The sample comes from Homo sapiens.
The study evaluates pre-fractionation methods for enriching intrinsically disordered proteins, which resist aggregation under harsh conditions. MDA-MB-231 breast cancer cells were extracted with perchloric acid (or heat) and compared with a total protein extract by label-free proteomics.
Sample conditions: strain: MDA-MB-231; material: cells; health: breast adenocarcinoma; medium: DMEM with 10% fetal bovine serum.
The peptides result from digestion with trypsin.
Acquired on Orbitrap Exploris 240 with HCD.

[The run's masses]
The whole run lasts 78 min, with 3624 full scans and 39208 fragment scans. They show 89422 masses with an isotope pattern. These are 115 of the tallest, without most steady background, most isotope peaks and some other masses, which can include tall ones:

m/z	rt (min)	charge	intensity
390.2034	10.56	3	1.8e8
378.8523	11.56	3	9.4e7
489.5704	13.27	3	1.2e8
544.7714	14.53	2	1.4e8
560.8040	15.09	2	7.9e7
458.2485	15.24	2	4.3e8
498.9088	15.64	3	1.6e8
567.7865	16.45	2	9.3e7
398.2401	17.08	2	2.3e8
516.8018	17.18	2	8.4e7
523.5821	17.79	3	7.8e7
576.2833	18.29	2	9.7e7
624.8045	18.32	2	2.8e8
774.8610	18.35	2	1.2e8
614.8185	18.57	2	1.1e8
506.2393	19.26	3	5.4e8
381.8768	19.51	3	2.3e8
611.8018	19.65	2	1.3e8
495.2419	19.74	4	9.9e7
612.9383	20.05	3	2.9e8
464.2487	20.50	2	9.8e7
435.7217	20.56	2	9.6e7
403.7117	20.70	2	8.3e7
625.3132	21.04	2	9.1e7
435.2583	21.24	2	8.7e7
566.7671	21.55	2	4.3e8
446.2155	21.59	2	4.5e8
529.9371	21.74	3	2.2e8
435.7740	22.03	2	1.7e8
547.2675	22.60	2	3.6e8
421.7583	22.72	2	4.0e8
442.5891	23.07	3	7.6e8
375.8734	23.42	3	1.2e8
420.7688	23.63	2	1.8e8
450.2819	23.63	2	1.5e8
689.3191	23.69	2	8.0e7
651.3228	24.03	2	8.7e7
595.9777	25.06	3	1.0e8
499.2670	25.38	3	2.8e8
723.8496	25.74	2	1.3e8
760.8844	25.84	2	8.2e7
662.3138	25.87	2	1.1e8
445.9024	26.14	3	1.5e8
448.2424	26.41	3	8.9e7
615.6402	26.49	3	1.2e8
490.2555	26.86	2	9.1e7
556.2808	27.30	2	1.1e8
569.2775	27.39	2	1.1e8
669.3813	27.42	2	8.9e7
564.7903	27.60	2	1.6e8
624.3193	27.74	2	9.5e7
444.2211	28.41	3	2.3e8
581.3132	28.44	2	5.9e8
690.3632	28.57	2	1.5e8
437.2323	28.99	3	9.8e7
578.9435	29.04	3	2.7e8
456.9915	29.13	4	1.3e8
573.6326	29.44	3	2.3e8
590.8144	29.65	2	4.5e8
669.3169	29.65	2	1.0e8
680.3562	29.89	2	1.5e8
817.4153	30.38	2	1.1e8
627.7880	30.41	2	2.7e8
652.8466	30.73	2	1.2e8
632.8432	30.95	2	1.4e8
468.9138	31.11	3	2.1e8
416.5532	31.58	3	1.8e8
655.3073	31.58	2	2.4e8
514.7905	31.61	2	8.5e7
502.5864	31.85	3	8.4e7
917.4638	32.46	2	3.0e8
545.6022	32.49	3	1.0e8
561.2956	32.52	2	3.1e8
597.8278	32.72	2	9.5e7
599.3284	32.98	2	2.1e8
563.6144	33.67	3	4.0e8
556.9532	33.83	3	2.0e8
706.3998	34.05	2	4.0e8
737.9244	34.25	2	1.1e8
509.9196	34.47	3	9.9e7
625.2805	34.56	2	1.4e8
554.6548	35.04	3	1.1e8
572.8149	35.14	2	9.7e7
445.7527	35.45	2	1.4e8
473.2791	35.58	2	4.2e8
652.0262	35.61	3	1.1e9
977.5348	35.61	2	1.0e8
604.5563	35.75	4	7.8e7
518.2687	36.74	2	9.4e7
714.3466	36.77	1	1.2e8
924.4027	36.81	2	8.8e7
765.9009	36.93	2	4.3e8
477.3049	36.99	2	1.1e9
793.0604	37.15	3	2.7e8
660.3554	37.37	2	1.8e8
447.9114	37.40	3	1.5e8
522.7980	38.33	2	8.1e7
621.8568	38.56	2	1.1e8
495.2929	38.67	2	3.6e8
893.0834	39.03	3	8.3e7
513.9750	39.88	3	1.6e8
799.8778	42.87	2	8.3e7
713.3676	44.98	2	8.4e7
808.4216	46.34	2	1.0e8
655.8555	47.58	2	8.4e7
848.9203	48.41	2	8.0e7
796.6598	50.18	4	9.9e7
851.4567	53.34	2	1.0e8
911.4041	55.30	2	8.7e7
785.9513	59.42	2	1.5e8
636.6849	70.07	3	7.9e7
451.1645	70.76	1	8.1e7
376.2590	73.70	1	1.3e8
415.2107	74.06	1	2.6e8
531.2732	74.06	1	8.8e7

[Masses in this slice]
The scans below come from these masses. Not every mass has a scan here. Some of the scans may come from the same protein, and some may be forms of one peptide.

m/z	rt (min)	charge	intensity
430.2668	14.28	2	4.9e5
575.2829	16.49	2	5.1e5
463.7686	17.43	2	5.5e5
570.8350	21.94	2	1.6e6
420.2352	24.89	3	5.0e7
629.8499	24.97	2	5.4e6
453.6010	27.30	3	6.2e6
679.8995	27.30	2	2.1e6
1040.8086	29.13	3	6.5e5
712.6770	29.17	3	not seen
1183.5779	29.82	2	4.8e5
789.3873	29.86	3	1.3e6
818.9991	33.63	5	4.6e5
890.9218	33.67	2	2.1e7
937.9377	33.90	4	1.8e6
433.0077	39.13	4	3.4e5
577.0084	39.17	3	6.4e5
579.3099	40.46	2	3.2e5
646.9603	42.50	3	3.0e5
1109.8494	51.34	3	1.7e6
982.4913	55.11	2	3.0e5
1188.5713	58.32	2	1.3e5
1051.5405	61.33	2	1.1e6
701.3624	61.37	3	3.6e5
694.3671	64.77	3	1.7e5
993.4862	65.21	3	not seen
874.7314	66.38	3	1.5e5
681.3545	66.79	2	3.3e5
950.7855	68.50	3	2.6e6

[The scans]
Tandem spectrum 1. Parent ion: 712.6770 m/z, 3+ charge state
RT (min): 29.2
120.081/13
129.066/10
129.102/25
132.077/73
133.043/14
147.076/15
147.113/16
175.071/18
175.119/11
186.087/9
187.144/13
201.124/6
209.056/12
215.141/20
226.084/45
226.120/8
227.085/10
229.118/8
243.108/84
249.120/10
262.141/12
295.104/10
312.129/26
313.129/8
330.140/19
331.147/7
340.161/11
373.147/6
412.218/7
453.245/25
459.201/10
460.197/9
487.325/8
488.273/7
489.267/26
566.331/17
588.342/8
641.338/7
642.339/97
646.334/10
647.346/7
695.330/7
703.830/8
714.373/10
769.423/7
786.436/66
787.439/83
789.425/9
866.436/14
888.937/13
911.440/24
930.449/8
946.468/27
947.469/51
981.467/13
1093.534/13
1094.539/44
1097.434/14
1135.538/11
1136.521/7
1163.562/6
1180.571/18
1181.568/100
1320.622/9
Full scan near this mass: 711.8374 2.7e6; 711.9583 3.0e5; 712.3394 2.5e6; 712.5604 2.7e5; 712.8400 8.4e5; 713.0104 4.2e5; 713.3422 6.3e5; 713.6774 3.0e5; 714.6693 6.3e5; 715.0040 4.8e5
Fragment assignments:
mz,ion
642.339,y5
911.440,y8
175.071,b2
147.076,a2
133.043,imm(C(cam))
888.937,y16²⁺
175.119,y1
Suggested sequence: SSGQSAQLLSHEPGDPPC(cam)LR
Estimated confidence: fairly high, 90%
From: Nuclear pore complex protein Nup93 (NUP93, Q8N1F7)
Looks chimeric with: NQSFC(cam)PTVNLDK, charge 2, m/z 711.84; its peaks: y1 147.113, b2 243.108, y2 262.141, b3 330.140, y4 489.267, y7 786.436, y8 946.468, y9 1093.534, y10 1180.571

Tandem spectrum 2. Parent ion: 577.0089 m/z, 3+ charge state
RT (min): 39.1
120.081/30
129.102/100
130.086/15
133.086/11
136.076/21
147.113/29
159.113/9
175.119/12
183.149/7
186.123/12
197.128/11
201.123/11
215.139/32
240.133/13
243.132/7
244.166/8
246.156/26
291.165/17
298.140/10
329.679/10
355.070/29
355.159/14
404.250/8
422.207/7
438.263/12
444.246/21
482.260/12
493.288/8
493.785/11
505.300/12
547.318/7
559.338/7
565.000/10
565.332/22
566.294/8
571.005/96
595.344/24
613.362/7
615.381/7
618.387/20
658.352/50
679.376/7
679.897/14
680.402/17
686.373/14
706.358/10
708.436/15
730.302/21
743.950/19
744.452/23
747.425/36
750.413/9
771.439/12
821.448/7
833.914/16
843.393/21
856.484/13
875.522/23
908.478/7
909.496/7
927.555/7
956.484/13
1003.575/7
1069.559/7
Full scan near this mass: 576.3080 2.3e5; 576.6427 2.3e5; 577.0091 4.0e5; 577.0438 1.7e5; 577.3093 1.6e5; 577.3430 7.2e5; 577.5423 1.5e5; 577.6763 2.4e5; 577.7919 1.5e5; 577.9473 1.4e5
Fragment assignments:
mz,ion
129.102,y1-H2O
571.005,prec-H2O³⁺
747.425,y7
215.139,a2
147.113,y1
595.344,b5-H2O
744.452,y13²⁺ 13C
875.522,y8
618.387,y6
743.950,y13²⁺
680.402,y12²⁺ 13C
291.165,y3
708.436,b6-H2O
130.086,y1-NH3
679.897,y12²⁺
438.263,y8²⁺
505.300,y5
482.260,b4-H2O
493.785,y9-NH3²⁺
493.288,y9-H2O²⁺
404.250,y4
243.132,b2
615.381,y11²⁺
613.362,b5
547.318,b9-H2O²⁺
1003.575,y9
Suggested sequence: ELKELIQKELTIGSK
Estimated confidence: high, 99%
From: Protein S100-A6 (S100A6, P06703)
Looks chimeric with: RDDGTGQLLLPLSDAR, charge 3, m/z 576.31; its peaks: y1 175.119, y2 246.156, y6 658.352, y7 771.439, b8 843.393, b9 956.484, b10 1069.559

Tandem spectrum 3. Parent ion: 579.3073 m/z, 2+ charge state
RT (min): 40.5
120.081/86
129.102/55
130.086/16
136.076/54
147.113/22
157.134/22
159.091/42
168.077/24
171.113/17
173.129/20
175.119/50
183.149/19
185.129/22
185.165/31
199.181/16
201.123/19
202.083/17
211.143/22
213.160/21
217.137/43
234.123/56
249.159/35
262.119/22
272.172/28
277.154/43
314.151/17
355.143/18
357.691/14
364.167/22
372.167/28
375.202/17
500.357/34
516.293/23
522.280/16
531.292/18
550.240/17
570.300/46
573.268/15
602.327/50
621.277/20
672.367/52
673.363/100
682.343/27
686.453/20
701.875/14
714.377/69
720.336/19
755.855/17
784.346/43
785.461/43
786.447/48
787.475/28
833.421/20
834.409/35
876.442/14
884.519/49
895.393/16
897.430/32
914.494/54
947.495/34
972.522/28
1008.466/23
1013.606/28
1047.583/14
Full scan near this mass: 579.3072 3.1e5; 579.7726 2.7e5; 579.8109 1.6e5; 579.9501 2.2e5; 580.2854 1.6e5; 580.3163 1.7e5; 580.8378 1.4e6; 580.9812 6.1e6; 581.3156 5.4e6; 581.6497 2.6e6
Fragment assignments:
mz,ion
673.363,y6
175.119,y1
602.327,y5
786.447,y7
570.300,prec-H2O²⁺
159.091,imm(W)
372.167,b3
972.522,y8
168.077,b2-H2O
355.143,b3-NH3
531.292,y4
Suggested sequence: QGWLAALQDR
Estimated confidence: high, 99%
From: Nurim (NRM, Q8IXM6)
Looks chimeric with: NFLYAWC(cam)GK, charge 2, m/z 579.77; its peaks: y1 147.113, b2 262.119, y3 364.167, b3 375.202, y5 621.277, y6 784.346, y7 897.430

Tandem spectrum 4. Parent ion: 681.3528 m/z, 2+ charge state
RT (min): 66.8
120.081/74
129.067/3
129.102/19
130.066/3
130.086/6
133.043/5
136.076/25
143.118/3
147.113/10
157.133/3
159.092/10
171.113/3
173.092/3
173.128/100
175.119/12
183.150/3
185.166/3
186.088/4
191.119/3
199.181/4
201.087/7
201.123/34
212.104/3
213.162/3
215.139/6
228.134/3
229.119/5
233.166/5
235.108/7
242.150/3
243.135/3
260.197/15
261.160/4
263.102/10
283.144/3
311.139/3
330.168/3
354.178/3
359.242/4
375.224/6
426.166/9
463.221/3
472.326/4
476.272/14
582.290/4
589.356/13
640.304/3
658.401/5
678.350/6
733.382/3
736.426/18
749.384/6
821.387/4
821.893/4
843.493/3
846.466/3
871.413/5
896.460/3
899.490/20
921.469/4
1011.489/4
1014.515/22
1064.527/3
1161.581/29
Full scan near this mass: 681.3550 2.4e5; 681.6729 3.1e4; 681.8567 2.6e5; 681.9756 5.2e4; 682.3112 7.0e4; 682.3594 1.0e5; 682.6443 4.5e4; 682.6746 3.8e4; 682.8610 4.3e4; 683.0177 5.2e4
Fragment assignments:
mz,ion
173.128,a2
120.081,imm(F)
201.123,b2
1161.581,y9
136.076,imm(Y)
1014.515,y8
899.490,y7
129.102,y1-H2O
736.426,y6
260.197,y2
476.272,y4
589.356,y5
147.113,y1
263.102,int(FD)
426.166,int(FDY)
235.108,int(FD-CO)
215.139,int(LT)
375.224,y3
130.086,y1-NH3
233.166,int(LF-CO)
229.119,int(DL)
261.160,int(LF)
283.144,int(YF-CO)
311.139,int(YF)
463.221,b4
330.168,int(LTD)
Suggested sequence: SLFDYFLTDLK
Estimated confidence: high, 99%
From: Fructose-2,6-bisphosphatase TIGAR (TIGAR, Q9NQ88)

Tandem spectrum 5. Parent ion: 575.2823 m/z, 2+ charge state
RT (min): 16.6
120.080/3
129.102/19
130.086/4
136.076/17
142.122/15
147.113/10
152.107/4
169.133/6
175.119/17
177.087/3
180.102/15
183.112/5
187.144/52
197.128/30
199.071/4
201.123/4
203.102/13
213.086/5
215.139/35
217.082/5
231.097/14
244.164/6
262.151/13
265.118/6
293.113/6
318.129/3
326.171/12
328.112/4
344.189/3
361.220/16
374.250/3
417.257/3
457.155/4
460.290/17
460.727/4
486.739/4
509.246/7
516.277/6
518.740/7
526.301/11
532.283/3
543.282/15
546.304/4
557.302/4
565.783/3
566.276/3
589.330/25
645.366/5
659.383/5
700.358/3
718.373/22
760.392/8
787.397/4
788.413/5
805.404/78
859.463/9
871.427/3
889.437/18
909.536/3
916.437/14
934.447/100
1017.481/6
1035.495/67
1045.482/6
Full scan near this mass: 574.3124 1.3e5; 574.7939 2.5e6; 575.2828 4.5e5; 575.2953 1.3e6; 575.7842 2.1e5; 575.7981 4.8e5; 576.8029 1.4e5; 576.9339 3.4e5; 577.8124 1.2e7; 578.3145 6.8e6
Fragment assignments:
mz,ion
197.128,b2-CH4SO
129.102,y1-H2O
889.437,y7
543.282,prec-CH4SO²⁺
326.171,b3-CH4SO
147.113,y1
760.392,y6
518.740,y8²⁺
645.366,y5
130.086,y1-NH3
486.739,y8-CH4SO²⁺
871.427,y7-H2O
566.276,prec-H2O²⁺
417.257,y3
532.283,y4
Suggested sequence: LM(ox)EDLDRNK
Estimated confidence: fairly high, 90%
From: Protein S100-A6 (S100A6, P06703)
Looks chimeric with: ITESEEVVSR, charge 2, m/z 574.80; its peaks: y1 175.119, b2 215.139, y2 262.151, y3 361.220, y4 460.290, y5 589.330, y6 718.373, y7 805.404, y8 934.447, y9 1035.495

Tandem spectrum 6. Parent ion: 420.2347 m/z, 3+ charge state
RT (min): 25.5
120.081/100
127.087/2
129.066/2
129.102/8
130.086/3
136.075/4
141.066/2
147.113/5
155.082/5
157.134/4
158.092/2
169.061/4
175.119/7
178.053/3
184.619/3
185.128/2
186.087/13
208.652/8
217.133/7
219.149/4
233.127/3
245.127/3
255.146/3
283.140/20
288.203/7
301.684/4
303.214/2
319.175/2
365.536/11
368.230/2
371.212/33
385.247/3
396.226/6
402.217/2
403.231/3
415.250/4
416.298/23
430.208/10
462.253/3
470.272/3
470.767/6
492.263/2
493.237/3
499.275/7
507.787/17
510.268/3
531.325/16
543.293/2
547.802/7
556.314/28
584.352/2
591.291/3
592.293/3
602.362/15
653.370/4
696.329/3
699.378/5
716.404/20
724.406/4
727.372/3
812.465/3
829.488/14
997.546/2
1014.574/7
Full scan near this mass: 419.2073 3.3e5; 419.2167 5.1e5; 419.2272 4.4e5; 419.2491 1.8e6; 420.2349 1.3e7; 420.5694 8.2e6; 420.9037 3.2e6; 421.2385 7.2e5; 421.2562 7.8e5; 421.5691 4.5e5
Fragment assignments:
mz,ion
120.081,imm(F)
371.212,y10³⁺
556.314,y10²⁺
416.298,y3
283.140,int(PGQ)
716.404,y6
507.787,y9²⁺
531.325,y4
602.362,y5
829.488,y7
186.087,int(GQ)
430.208,b4
208.652,y3²⁺
129.102,y1-H2O
547.802,y10-NH3²⁺
217.133,a2
499.275,y9-NH3²⁺
1014.574,y9
396.226,int(PGQL)
470.767,y8-NH3²⁺
699.378,y6-NH3
155.082,int(PG)
147.113,y1
301.684,y5²⁺
415.250,y7²⁺
510.268,int(PGQLN)
130.086,y1-NH3
470.272,y8-H2O²⁺
245.127,b2
812.465,y7-NH3
543.293,b5
303.214,y2
402.217,a4
127.087,int(PG-CO)
997.546,y9-NH3
584.352,y5-H2O
158.092,int(GQ-CO)
Suggested sequence: FPGQLNADLRK
Estimated confidence: high, 99%
From: Tubulin beta chain (TUBB, P07437) (or a close relative)

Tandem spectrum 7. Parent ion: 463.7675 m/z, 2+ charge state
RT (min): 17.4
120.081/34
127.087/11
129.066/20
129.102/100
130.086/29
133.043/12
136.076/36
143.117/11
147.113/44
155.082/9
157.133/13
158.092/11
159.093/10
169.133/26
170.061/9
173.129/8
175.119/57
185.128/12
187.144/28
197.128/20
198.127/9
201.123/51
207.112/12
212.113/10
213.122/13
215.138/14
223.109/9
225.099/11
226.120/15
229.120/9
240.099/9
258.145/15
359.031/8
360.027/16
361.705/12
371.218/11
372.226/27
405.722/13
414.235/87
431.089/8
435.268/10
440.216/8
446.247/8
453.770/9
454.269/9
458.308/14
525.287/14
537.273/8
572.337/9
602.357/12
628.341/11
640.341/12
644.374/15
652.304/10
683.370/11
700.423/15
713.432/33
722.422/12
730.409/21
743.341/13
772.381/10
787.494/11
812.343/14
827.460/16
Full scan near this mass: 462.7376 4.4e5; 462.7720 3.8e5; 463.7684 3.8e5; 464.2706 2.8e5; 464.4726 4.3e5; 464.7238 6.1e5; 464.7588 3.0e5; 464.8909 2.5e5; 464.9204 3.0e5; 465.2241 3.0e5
Fragment assignments:
mz,ion
129.102,y1-H2O
414.235,y7²⁺
147.113,y1
130.086,y1-NH3
169.133,a2
730.409,y6
197.128,b2
827.460,y7
258.145,y2-NH3
405.722,y7-NH3²⁺
440.216,b4
Suggested sequence: VPQDVLQK
Estimated confidence: high, 99%
From: Selenide, water dikinase 1 (SEPHS1, P49903)

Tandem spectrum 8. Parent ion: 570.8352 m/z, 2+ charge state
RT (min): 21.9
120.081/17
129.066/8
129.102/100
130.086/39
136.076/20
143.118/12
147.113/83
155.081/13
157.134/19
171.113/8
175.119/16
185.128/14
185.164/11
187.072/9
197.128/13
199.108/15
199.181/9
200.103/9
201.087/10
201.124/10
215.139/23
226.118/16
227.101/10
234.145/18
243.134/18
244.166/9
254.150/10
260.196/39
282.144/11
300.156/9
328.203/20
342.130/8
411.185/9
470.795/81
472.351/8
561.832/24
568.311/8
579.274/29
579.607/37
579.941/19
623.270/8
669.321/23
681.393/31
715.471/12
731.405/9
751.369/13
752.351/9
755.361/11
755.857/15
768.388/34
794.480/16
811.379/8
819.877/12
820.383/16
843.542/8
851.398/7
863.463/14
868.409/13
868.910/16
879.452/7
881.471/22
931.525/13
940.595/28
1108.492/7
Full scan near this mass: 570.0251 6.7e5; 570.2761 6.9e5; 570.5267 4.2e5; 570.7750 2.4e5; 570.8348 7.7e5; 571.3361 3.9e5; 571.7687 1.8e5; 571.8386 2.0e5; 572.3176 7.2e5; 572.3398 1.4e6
Fragment assignments:
mz,ion
129.102,y1-H2O
147.113,y1
470.795,y8²⁺
130.086,y1-NH3
260.196,y2
768.388,b7
681.393,int(PQKDVI)
561.832,prec-H2O²⁺
669.321,b6
881.471,b8
863.463,b8-H2O
751.369,b7-NH3
715.471,y6
201.087,b2
472.351,y4
568.311,int(PQKDV)
Suggested sequence: (ac)-GTPQKDVIIK
Estimated confidence: high, 99%
From: Geranylgeranyl transferase type-2 subunit beta (RABGGTB, P53611)

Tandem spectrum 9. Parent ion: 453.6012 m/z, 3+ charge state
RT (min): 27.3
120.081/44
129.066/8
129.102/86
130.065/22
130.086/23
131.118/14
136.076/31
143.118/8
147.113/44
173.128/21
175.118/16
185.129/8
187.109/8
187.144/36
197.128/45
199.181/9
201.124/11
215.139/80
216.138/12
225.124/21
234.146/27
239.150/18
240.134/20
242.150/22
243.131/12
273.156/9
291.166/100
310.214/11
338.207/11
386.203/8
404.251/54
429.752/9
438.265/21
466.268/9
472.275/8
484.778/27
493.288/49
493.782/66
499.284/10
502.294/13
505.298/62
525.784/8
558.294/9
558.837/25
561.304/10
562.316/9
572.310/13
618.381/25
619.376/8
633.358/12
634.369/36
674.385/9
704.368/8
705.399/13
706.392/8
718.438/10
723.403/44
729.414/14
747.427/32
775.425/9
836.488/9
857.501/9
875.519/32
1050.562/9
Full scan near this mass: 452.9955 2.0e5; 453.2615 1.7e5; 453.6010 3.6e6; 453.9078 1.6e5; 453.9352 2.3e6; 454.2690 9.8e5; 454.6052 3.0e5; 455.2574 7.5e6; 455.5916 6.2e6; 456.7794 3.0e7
Compared with scan 2, this peptide measures about 370.22 Da lighter. Shared peaks include scan 2's y1, y3, y4, y5, y6, y7, y8 and y8²⁺. Shifted by that mass, divided by the ion's charge: scan 2's y13²⁺ to 558.837 (y10²⁺ here).
Fragment assignments:
mz,ion
291.166,y3
129.102,y1-H2O
215.139,a2
493.782,y9-NH3²⁺
505.298,y5
404.251,y4
493.288,y9-H2O²⁺
723.403,b6-H2O
147.113,y1
875.519,y8
747.427,y7
234.146,y2
558.837,y10²⁺
618.381,y6
130.086,y1-NH3
242.150,int(IQ)
225.124,b2-H2O
438.265,y8²⁺
729.414,y7-H2O
502.294,y9²⁺
216.138,y2-H2O
243.131,b2
338.207,b3-H2O
499.284,int(IQKE)
466.268,b4-H2O
273.156,y3-H2O
429.752,y8-NH3²⁺
836.488,b7-H2O
857.501,y8-H2O
472.275,int(KELT)
386.203,int(QKE)
Suggested sequence: ELIQKELTIGSK
Estimated confidence: high, 99%
From: Protein S100-A6 (S100A6, P06703)

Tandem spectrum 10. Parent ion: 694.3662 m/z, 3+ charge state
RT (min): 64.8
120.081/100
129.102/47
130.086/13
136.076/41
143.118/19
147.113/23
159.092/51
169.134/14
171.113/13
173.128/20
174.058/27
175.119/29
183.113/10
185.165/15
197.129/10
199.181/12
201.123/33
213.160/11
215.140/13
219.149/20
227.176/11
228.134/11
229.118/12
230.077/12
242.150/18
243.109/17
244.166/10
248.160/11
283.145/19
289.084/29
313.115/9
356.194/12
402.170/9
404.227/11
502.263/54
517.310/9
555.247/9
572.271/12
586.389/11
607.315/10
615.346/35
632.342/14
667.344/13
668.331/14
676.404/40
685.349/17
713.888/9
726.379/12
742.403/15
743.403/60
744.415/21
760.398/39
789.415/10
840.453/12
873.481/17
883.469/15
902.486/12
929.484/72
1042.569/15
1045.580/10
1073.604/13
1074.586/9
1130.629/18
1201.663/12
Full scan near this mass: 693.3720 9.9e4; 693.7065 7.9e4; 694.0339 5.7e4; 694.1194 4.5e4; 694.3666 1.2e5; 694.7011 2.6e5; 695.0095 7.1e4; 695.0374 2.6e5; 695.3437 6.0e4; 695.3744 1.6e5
Fragment assignments:
mz,ion
120.081,imm(F)
129.102,y1-H2O
676.404,y6
289.084,b2
174.058,b1
147.113,y1
1130.629,y11
742.403,y16²⁺
130.086,y1-NH3
1073.604,y10
1201.663,y12
840.453,y18²⁺
248.160,y2
713.888,y15²⁺
402.170,b3
Suggested sequence: (ac)-MDLPVGPGAAGPSNVPAFLTK
Estimated confidence: high, 99%
From: Heat shock factor protein 1 (HSF1, Q00613)

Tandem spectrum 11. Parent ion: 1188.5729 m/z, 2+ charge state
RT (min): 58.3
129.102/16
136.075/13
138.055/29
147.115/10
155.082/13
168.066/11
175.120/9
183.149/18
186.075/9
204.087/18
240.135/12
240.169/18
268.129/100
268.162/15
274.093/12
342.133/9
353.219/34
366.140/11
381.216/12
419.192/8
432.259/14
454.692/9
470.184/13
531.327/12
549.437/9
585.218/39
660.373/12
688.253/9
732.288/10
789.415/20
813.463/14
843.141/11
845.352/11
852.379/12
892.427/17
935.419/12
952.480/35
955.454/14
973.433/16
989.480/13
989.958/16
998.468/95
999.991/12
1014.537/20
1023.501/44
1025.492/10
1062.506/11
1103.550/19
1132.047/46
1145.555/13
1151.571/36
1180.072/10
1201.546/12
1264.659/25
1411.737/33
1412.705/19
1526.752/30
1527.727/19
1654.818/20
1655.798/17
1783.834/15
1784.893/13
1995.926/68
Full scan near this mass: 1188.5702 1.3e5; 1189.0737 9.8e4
Fragment assignments:
mz,ion
268.129,b3
998.468,y16²⁺
1995.926,y16
1132.047,y19²⁺
1023.501,y8
585.218,int(PDEQD)
1151.571,y9
952.480,y7
353.219,a4
1411.737,y11
1526.752,y12
1264.659,y10
1654.818,y13
789.415,y6
1103.550,y18²⁺
892.427,y14²⁺
129.102,y1-H2O
989.958,y16-NH3²⁺
1783.834,y14
432.259,y3
136.075,imm(Y)
155.082,int(GP)
989.480,y16-H2O²⁺
531.327,y4
381.216,b4
240.135,a3
660.373,y5
732.288,int(PDEQDF)
147.115,y1
1180.072,prec-NH3²⁺
342.133,int(PDE)
Suggested sequence: (ac)-AGPLPDEQDFIQAYEEVREK
Estimated confidence: high, 99%
From: Isoform 9 of Plectin (PLEC, Q15149-9)

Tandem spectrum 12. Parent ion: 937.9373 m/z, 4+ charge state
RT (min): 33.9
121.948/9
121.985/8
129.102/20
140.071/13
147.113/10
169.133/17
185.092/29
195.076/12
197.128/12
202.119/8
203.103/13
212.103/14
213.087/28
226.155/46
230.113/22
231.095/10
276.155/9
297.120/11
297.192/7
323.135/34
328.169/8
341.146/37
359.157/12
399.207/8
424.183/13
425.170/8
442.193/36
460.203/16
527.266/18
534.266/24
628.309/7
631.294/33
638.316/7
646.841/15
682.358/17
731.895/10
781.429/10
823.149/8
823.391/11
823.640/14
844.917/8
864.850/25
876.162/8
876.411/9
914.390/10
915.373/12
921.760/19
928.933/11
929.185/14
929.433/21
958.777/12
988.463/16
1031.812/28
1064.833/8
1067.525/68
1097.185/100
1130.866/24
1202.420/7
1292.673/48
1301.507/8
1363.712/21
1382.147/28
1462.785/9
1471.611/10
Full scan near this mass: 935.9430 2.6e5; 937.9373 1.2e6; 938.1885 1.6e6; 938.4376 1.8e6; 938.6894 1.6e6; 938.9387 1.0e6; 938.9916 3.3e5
Fragment assignments:
mz,ion
1097.185,y29³⁺
1067.525,y9
1292.673,y11
226.155,int(PK)
341.146,b3-H2O
442.193,b4-H2O
631.294,y5
1031.812,y27³⁺
1382.147,y24²⁺
213.087,b2-H2O
1130.866,y30³⁺
534.266,y9²⁺
230.113,int(TQ)
1363.712,y12
129.102,y1-H2O
921.760,y24³⁺
527.266,int(PVMAQ)
682.358,y12²⁺
169.133,int(PV-CO)
460.203,b4
646.841,y11²⁺
212.103,int(TQ-H2O)
203.103,y3²⁺
197.128,int(PV)
359.157,b3
231.095,b2
731.895,y13²⁺
781.429,y14²⁺
147.113,y1
276.155,y2
1462.785,y13
328.169,int(PVM)
202.119,int(TQ-CO)
399.207,y10³⁺
1064.833,y28³⁺
297.192,int(APK)
638.316,b6-H2O
Suggested sequence: ETQTPVMAQPKEDEEEDDDVVAPKPPIEPEEEK
Estimated confidence: high, 99%
From: Cytoplasmic dynein 1 intermediate chain 2 (DYNC1I2, Q13409)

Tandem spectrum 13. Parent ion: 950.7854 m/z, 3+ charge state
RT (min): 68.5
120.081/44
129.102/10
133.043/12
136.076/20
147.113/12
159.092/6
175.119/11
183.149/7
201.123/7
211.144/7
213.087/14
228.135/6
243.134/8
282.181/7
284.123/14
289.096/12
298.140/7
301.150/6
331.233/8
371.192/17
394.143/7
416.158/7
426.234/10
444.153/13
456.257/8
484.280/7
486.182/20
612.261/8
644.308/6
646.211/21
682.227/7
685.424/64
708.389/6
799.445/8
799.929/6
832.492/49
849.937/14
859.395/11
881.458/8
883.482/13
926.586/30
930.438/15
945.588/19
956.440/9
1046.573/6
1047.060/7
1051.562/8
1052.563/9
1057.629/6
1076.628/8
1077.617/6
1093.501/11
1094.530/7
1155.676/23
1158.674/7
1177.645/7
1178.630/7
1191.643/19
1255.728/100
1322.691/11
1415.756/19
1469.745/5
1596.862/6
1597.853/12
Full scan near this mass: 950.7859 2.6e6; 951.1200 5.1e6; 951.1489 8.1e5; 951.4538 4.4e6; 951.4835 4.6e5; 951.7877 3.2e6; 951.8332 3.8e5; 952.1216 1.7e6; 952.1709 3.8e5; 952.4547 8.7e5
Fragment assignments:
mz,ion
685.424,y7
832.492,y8
120.081,imm(F)
136.076,imm(Y)
945.588,y9
1191.643,y11
371.192,b3
930.438,b9
133.043,imm(C(cam))
147.113,y1
1093.501,b10
1322.691,y12
859.395,b8
426.234,int(PGSIA)
129.102,y1-H2O
1076.628,y10
243.134,b2
331.233,y3
394.143,int(FMD)
484.280,b4
644.308,b5
1469.745,y13
Suggested sequence: IEQLC(cam)SGAAYC(cam)QFMDMLFPGSIALK
Estimated confidence: high, 99%
From: Microtubule-associated protein RP/EB family member 1 (MAPRE1, Q15691)

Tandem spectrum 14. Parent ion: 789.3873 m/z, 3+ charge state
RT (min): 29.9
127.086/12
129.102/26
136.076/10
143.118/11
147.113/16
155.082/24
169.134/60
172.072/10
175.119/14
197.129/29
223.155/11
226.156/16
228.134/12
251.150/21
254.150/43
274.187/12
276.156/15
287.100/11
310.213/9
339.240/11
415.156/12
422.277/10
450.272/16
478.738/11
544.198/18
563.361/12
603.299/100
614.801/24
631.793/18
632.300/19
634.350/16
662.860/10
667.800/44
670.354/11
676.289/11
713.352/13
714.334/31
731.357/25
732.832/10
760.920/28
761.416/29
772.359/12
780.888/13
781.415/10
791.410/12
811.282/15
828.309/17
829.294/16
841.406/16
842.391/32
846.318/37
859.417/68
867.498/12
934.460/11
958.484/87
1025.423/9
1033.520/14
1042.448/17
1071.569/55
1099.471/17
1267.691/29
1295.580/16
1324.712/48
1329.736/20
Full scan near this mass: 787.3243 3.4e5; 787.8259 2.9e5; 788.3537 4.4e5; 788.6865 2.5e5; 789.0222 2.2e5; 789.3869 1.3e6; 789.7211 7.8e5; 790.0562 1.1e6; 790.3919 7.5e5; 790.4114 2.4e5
Fragment assignments:
mz,ion
603.299,y5
958.484,y8
859.417,y7
169.134,int(PV-CO)
1071.569,y9
1324.712,y12
254.150,int(PVG)
846.318,b8
842.391,y7-NH3
714.334,y6-NH3
761.416,y14²⁺ 13C
197.129,int(PV)
1267.691,y11
760.920,y14²⁺
129.102,y1-H2O
731.357,y6
155.082,int(GP)
544.198,b5
828.309,b8-H2O
1099.471,b11
1042.448,b10
634.350,y11²⁺
841.406,y7-H2O
450.272,int(PVGPV)
147.113,y1
1295.580,b13
829.294,b8-NH3
276.156,y2
713.352,y6-H2O
415.156,b4
228.134,int(VQ)
127.086,int(GP-CO)
287.100,b3
662.860,y12²⁺
172.072,b2
310.213,int(PVI)
1025.423,b10-NH3
Suggested sequence: GNDQESSQPVGPVIVQQPTEEK
Estimated confidence: high, 99%
From: P antigen family member 5 (PAGE5, Q96GU1)

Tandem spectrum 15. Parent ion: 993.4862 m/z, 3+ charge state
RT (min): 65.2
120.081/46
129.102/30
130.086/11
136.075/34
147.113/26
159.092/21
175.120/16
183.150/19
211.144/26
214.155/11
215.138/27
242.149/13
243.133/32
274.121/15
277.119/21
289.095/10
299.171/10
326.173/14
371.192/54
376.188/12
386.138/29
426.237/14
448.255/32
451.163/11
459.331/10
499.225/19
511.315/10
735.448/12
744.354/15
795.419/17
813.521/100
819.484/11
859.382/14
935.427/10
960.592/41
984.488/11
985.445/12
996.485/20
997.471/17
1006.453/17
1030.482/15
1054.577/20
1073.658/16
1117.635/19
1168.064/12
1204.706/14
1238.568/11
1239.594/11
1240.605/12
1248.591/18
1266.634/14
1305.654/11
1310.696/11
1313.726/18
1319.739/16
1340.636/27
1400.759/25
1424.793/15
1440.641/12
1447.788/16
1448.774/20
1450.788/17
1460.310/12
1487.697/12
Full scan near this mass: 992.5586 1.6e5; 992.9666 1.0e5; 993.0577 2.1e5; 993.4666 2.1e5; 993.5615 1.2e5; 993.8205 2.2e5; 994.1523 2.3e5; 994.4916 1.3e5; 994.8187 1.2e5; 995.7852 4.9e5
Compared with scan 13, the neutral mass is about 128.10 Da heavier. The peaks in common include scan 13's b2, b3, b8 and y1. Moved by the same mass: that scan's y3 to 459.331 (y4 here), y7 to 813.521 (y8 here), y8 to 960.592 (y9 here), y10 to 1204.706 (y11 here), y11 to 1319.739 (y12 here).
Fragment assignments:
mz,ion
813.521,y8
371.192,b3
120.081,imm(F)
960.592,y9
136.075,imm(Y)
243.133,b2
129.102,y1-H2O
215.138,a2
147.113,y1
1450.788,y13
1073.658,y10
1319.739,y12
1204.706,y11
859.382,b8
426.237,int(PGSIA)
1168.064,y21²⁺
130.086,y1-NH3
1239.594,y22-NH3²⁺
459.331,y4
Suggested sequence: IEQLC(cam)SGAAYC(cam)QFMDMLFPGSIALKK
Estimated confidence: fairly high, 90%
From: Microtubule-associated protein RP/EB family member 1 (MAPRE1, Q15691)

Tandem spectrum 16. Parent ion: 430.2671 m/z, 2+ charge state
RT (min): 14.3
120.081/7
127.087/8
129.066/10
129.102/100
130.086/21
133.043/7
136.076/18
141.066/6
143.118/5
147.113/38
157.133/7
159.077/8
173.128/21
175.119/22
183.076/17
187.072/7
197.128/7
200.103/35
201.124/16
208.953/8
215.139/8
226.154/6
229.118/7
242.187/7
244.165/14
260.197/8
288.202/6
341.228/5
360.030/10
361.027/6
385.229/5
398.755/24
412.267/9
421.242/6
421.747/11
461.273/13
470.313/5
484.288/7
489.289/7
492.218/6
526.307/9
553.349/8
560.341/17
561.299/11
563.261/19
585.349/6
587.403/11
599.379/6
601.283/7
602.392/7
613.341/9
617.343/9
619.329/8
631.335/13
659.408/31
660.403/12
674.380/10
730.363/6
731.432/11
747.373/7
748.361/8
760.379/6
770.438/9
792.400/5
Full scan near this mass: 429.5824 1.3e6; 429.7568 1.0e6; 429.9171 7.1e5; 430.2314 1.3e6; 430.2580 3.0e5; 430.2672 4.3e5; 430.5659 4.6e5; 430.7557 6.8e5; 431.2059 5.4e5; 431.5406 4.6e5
Fragment assignments:
mz,ion
129.102,y1-H2O
147.113,y1
659.408,y6
130.086,y1-NH3
173.128,a2
560.341,y5
201.124,b2
461.273,y4
260.197,y2
242.187,y2-H2O
Suggested sequence: VTVVNSIK
Estimated confidence: fairly high, 85%

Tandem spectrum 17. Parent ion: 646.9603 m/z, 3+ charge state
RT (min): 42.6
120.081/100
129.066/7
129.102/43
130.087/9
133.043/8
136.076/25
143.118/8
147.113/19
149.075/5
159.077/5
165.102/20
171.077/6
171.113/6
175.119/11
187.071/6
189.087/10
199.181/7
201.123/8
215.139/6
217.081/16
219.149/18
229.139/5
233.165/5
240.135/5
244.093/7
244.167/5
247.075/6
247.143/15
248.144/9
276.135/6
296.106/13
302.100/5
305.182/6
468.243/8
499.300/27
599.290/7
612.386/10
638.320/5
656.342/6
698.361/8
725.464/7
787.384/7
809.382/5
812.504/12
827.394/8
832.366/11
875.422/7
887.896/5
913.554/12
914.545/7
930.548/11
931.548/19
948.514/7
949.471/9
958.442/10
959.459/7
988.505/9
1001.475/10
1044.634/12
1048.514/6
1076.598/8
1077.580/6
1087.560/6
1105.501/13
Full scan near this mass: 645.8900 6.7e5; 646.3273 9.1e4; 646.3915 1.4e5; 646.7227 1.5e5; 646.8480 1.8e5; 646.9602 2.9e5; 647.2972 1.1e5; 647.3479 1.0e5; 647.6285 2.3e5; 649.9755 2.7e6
Fragment assignments:
mz,ion
120.081,imm(F)
129.102,y1-H2O
136.076,imm(Y)
147.113,y1
1105.501,y9
832.366,y14²⁺
958.442,y8
130.087,y1-NH3
248.144,a2
468.243,y4
698.361,y6
827.394,y7
599.290,y5
276.135,b2
305.182,y3
887.896,y15-NH3²⁺
809.382,y7-H2O
302.100,int(DAD)
Suggested sequence: FQDADEKFMEVMYGTK
Estimated confidence: high, 99%
From: Endothelin-converting enzyme 1 (ECE1, P42892)

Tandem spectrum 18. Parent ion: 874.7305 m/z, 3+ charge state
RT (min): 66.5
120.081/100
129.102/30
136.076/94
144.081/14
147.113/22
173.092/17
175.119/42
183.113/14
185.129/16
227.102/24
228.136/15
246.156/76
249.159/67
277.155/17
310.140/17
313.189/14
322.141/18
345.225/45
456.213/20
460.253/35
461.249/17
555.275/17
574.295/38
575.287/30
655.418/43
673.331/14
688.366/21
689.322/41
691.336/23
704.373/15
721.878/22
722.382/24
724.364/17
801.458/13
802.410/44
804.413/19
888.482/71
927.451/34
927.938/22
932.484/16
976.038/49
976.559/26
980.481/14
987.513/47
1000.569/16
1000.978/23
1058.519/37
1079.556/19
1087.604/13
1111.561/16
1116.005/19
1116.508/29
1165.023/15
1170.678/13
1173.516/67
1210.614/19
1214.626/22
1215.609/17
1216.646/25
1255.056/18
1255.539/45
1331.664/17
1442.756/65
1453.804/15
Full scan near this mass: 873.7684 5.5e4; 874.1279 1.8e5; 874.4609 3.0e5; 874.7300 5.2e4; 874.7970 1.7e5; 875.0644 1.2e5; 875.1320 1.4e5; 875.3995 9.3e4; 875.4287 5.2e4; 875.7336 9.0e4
Fragment assignments:
mz,ion
120.081,imm(F)
136.076,imm(Y)
246.156,y2
1173.516,y21²⁺
249.159,a2
802.410,y7
175.119,y1
689.322,y6
574.295,y5
1058.519,y10
460.253,y4
927.451,y17²⁺
1116.508,y20²⁺ 13C
1000.978,y18²⁺
1214.626,y12
1116.005,y20²⁺
1255.056,y22²⁺
277.155,b2
185.129,int(AL)
228.136,int(NL)
Suggested sequence: IYDDDFFQNLDGVANALDNVDAR, carrying a sodium ion in place of a proton (+21.982 Da) at an undetermined site
Estimated confidence: fairly high, 90%
From: Ubiquitin-like modifier-activating enzyme 1 (UBA1, P22314)

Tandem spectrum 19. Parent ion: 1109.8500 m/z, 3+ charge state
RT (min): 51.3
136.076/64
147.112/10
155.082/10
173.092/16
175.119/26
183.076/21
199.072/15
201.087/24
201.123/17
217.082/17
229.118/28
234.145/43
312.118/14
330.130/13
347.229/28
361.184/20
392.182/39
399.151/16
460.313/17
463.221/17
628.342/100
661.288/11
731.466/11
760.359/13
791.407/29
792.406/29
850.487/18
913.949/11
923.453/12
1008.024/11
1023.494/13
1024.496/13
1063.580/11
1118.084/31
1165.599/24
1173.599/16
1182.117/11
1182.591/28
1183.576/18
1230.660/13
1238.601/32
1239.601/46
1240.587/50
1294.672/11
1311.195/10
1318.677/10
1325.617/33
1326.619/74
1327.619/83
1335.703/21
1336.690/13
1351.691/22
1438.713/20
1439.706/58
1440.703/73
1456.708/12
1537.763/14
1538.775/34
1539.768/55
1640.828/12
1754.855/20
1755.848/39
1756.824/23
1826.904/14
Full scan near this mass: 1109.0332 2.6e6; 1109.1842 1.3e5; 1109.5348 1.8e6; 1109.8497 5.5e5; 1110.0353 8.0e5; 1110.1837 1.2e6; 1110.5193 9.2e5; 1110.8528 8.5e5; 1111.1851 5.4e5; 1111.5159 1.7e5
Fragment assignments:
mz,ion
234.145,y2
1118.084,y23²⁺
347.229,y3
201.087,b2
1351.691,y15
183.076,b2-H2O
460.313,y4
1173.599,y24-NH3²⁺
399.151,b4-H2O
173.092,a2
312.118,b3-H2O
330.130,b3
731.466,y7
1182.117,y24²⁺
1294.672,y14
1318.677,y26²⁺
147.112,y1
Suggested sequence: EAESC(cam)DC(cam)LQGFQLTHSLGGGTGSGM(ox)GTLLISK
Estimated confidence: very low, 35%
From: Tubulin beta chain (TUBB, P07437) (or a close relative), if the peptide is right

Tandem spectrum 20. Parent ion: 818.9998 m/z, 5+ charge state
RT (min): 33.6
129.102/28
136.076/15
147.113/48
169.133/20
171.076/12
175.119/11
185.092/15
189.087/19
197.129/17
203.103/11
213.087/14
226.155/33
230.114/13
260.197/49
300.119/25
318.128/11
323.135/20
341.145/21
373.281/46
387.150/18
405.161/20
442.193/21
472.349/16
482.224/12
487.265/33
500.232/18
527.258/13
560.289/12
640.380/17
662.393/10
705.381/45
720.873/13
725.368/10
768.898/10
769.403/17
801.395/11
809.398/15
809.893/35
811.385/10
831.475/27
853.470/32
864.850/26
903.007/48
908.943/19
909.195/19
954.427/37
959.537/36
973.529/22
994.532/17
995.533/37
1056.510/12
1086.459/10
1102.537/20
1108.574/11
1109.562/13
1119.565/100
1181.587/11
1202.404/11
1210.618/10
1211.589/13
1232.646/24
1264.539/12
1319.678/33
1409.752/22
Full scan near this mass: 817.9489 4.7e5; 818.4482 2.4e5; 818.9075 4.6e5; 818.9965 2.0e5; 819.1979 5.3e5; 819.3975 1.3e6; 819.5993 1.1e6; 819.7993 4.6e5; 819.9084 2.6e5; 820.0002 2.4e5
Compared with scan 12, the neutral mass is about 342.24 Da heavier. Recurring here: scan 12's y1. Moved by the same mass, divided by the ion's charge: that scan's y5 to 973.529 (y8 here), y9 to 1409.752 (y12 here), y9²⁺ to 705.381 (y12²⁺ here), y12²⁺ to 853.470 (y15²⁺ here), y13²⁺ to 903.007 (y16²⁺ here).
Fragment assignments:
mz,ion
260.197,y2
903.007,y16²⁺
147.113,y1
705.381,y12²⁺
487.265,y8²⁺
853.470,y15²⁺
129.102,y1-H2O
1409.752,y12
973.529,y8
442.193,b4-H2O
341.145,b3-H2O
213.087,b2-H2O
203.103,a2
Suggested sequence: ETQTPVMAQPKEDEEEDDDVVAPKPPIEPEEEKTLK
Estimated confidence: low, 60%
From: Cytoplasmic dynein 1 intermediate chain 2 (DYNC1I2, Q13409), if the peptide is right

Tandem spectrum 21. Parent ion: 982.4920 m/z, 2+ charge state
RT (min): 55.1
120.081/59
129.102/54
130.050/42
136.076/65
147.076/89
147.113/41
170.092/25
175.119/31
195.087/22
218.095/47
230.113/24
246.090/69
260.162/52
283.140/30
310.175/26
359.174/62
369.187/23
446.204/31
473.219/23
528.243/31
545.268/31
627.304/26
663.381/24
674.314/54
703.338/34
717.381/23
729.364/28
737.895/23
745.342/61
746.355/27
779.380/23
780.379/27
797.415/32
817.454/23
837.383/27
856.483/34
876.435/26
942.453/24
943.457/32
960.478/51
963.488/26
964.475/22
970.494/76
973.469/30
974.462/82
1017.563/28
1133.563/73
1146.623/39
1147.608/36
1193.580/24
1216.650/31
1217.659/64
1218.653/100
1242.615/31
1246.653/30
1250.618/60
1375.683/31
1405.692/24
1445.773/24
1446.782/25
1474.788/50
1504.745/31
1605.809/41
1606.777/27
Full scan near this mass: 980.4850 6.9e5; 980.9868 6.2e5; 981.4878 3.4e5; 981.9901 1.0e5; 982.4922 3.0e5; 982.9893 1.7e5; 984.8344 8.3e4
Fragment assignments:
mz,ion
147.076,y1
136.076,imm(Y)
674.314,int(PANYVE)
260.162,y2
960.478,b9
130.050,y1-NH3
797.415,b8
943.457,b9-NH3
545.268,int(PANYV)
528.243,b5
446.204,int(YPAN)
1504.745,b14
1242.615,b12
283.140,int(PAN)
627.304,b6
1405.692,b13
Suggested sequence: LDNGQVGLYPANYVEAIQ
Estimated confidence: high, 99%
From: Protein kinase C and casein kinase substrate in neurons protein 2 (PACSIN2, Q9UNF0)

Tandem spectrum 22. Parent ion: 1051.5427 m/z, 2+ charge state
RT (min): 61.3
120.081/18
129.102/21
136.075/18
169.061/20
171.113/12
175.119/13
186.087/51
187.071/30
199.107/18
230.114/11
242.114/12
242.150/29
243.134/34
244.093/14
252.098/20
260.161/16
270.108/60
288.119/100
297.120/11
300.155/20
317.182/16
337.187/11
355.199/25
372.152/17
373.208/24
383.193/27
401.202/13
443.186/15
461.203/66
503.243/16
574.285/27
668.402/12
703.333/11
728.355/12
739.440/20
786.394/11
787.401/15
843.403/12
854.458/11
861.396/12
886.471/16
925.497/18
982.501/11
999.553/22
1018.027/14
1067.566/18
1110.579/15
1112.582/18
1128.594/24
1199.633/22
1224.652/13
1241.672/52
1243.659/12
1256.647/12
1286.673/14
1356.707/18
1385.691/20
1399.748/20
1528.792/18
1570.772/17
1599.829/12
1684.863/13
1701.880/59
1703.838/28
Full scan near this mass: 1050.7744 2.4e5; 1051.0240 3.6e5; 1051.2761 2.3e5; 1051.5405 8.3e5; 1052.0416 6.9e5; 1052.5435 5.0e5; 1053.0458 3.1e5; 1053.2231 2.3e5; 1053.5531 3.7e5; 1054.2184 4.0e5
Fragment assignments:
mz,ion
288.119,b3
461.203,int(PTFD)
270.108,b3-H2O
1701.880,y16
1241.672,y12
186.087,int(GQ)
243.134,y2-NH3
187.071,b2
242.150,y2-H2O
383.193,b4-H2O
574.285,y6
373.208,a4
300.155,y3-NH3
169.061,b2-H2O
1399.748,b13
1528.792,b14
199.107,int(PT)
1356.707,y13
120.081,imm(F)
372.152,int(GEGQ)
317.182,y3
260.161,y2
503.243,y5
244.093,int(GEG)
1286.673,b12
401.202,b4
1224.652,y12-NH3
1684.863,y16-NH3
668.402,int(PTKVLE)
728.355,b7-H2O
1599.829,b15
171.113,int(PT-CO)
861.396,b8
703.333,y7
Suggested sequence: EGTLPTFDPTKVLEAGEGQL
Estimated confidence: fairly high, 90%
From: P antigen family member 5 (PAGE5, Q96GU1)

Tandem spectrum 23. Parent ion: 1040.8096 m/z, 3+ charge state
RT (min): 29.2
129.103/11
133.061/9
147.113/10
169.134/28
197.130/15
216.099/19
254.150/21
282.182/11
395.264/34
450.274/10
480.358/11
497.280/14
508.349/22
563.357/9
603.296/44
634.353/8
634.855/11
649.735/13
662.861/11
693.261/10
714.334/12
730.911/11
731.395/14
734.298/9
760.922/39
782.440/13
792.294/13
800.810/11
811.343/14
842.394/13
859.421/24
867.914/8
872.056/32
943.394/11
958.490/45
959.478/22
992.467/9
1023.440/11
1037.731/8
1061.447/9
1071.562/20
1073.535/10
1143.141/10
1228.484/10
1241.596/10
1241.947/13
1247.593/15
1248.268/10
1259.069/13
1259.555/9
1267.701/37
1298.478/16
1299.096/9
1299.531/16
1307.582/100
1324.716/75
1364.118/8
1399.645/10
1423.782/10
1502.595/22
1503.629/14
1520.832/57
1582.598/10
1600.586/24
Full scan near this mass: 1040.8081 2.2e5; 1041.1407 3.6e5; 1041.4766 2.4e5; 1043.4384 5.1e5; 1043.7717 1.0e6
Fragment assignments:
mz,ion
1324.716,y12
1520.832,y14
958.490,y8
603.296,y5
760.922,y14²⁺
1267.701,y11
169.134,int(PV-CO)
1600.586,b14
859.421,y7
1502.595,b14-H3PO4
254.150,int(PVG)
1071.562,y9
216.099,b2
1298.478,b11
197.130,int(PV)
842.394,y7-NH3
649.735,b11²⁺
792.294,b14-NH3²⁺
714.334,y6-NH3
129.103,y1-H2O
662.861,y12²⁺
634.855,y11²⁺ 13C
943.394,b9-H3PO4
800.810,b14²⁺
1582.598,b14-H2O
1423.782,y13
450.274,int(PVGPV)
693.261,b12²⁺
147.113,y1
563.357,int(PVGPVI)
1299.096,b24-H2O²⁺
1259.555,b23²⁺
634.353,y11²⁺
Suggested sequence: SQS(ph)SERGNDQESSQPVGPVIVQQPTEEK
Estimated confidence: low, 50%
Competing matches: SQSS(ph)ERGNDQESSQPVGPVIVQQPTEEK, very low, 35%
Positional isomers that this scan does not fully resolve.
From: P antigen family member 5 (PAGE5, Q96GU1)

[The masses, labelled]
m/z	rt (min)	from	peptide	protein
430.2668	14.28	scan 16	VTVVNSIK	-
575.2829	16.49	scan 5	LM(ox)EDLDRNK	S100A6
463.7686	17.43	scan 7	VPQDVLQK	SEPHS1
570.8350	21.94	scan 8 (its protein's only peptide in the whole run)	(ac)-GTPQKDVIIK	RABGGTB (rests on one peptide)
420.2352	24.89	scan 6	FPGQLNADLRK	TUBB (or a close relative)
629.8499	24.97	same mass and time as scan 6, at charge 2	FPGQLNADLRK	TUBB (or a close relative)
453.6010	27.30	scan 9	ELIQKELTIGSK	S100A6
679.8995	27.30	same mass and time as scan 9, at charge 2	ELIQKELTIGSK	S100A6
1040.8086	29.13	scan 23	SQS(ph)SERGNDQESSQPVGPVIVQQPTEEK (site uncertain)	PAGE5
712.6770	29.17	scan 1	SSGQSAQLLSHEPGDPPC(cam)LR	NUP93
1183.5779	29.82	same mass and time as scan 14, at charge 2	GNDQESSQPVGPVIVQQPTEEK	PAGE5
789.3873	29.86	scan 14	GNDQESSQPVGPVIVQQPTEEK	PAGE5
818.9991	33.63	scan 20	ETQTPVMAQPKEDEEEDDDVVAPKPPIEPEEEKTLK (uncertain)	DYNC1I2, if the peptide is right
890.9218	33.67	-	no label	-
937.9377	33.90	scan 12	ETQTPVMAQPKEDEEEDDDVVAPKPPIEPEEEK	DYNC1I2
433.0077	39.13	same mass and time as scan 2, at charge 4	ELKELIQKELTIGSK	S100A6
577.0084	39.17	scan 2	ELKELIQKELTIGSK	S100A6
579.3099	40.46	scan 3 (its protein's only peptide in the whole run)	QGWLAALQDR	NRM (rests on one peptide)
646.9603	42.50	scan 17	FQDADEKFMEVMYGTK	ECE1
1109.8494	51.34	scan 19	EAESC(cam)DC(cam)LQGFQLTHSLGGGTGSGM(ox)GTLLISK (only a guess)	TUBB (or a close relative), if the peptide is right
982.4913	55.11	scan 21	LDNGQVGLYPANYVEAIQ	PACSIN2
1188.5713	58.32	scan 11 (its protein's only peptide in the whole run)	(ac)-AGPLPDEQDFIQAYEEVREK	PLEC (rests on one peptide)
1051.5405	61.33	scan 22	EGTLPTFDPTKVLEAGEGQL	PAGE5
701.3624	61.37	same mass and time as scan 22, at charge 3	EGTLPTFDPTKVLEAGEGQL	PAGE5
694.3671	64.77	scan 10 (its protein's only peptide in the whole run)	(ac)-MDLPVGPGAAGPSNVPAFLTK	HSF1 (rests on one peptide)
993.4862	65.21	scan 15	IEQLC(cam)SGAAYC(cam)QFMDMLFPGSIALKK	MAPRE1
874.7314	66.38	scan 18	IYDDDFFQNLDGVANALDNVDAR with a sodium ion in place of a proton (+21.982 Da); the site is not settled	UBA1
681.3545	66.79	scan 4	SLFDYFLTDLK	TIGAR
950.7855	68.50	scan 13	IEQLC(cam)SGAAYC(cam)QFMDMLFPGSIALK	MAPRE1

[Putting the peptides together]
- Scans 2, 5 and 9: 3 peptides of Protein S100-A6 (S100A6, P06703). These scans cover residues 33-47 and 56-64 of its 90 residues.
- Scans 13 and 15: 2 peptides of Microtubule-associated protein RP/EB family member 1 (MAPRE1, Q15691). These scans cover residues 35-60 of its 268 residues.
- Scans 14, 22 and 23: 3 peptides of P antigen family member 5 (PAGE5, Q96GU1). These scans cover residues 28-55 and 111-130 of its 130 residues.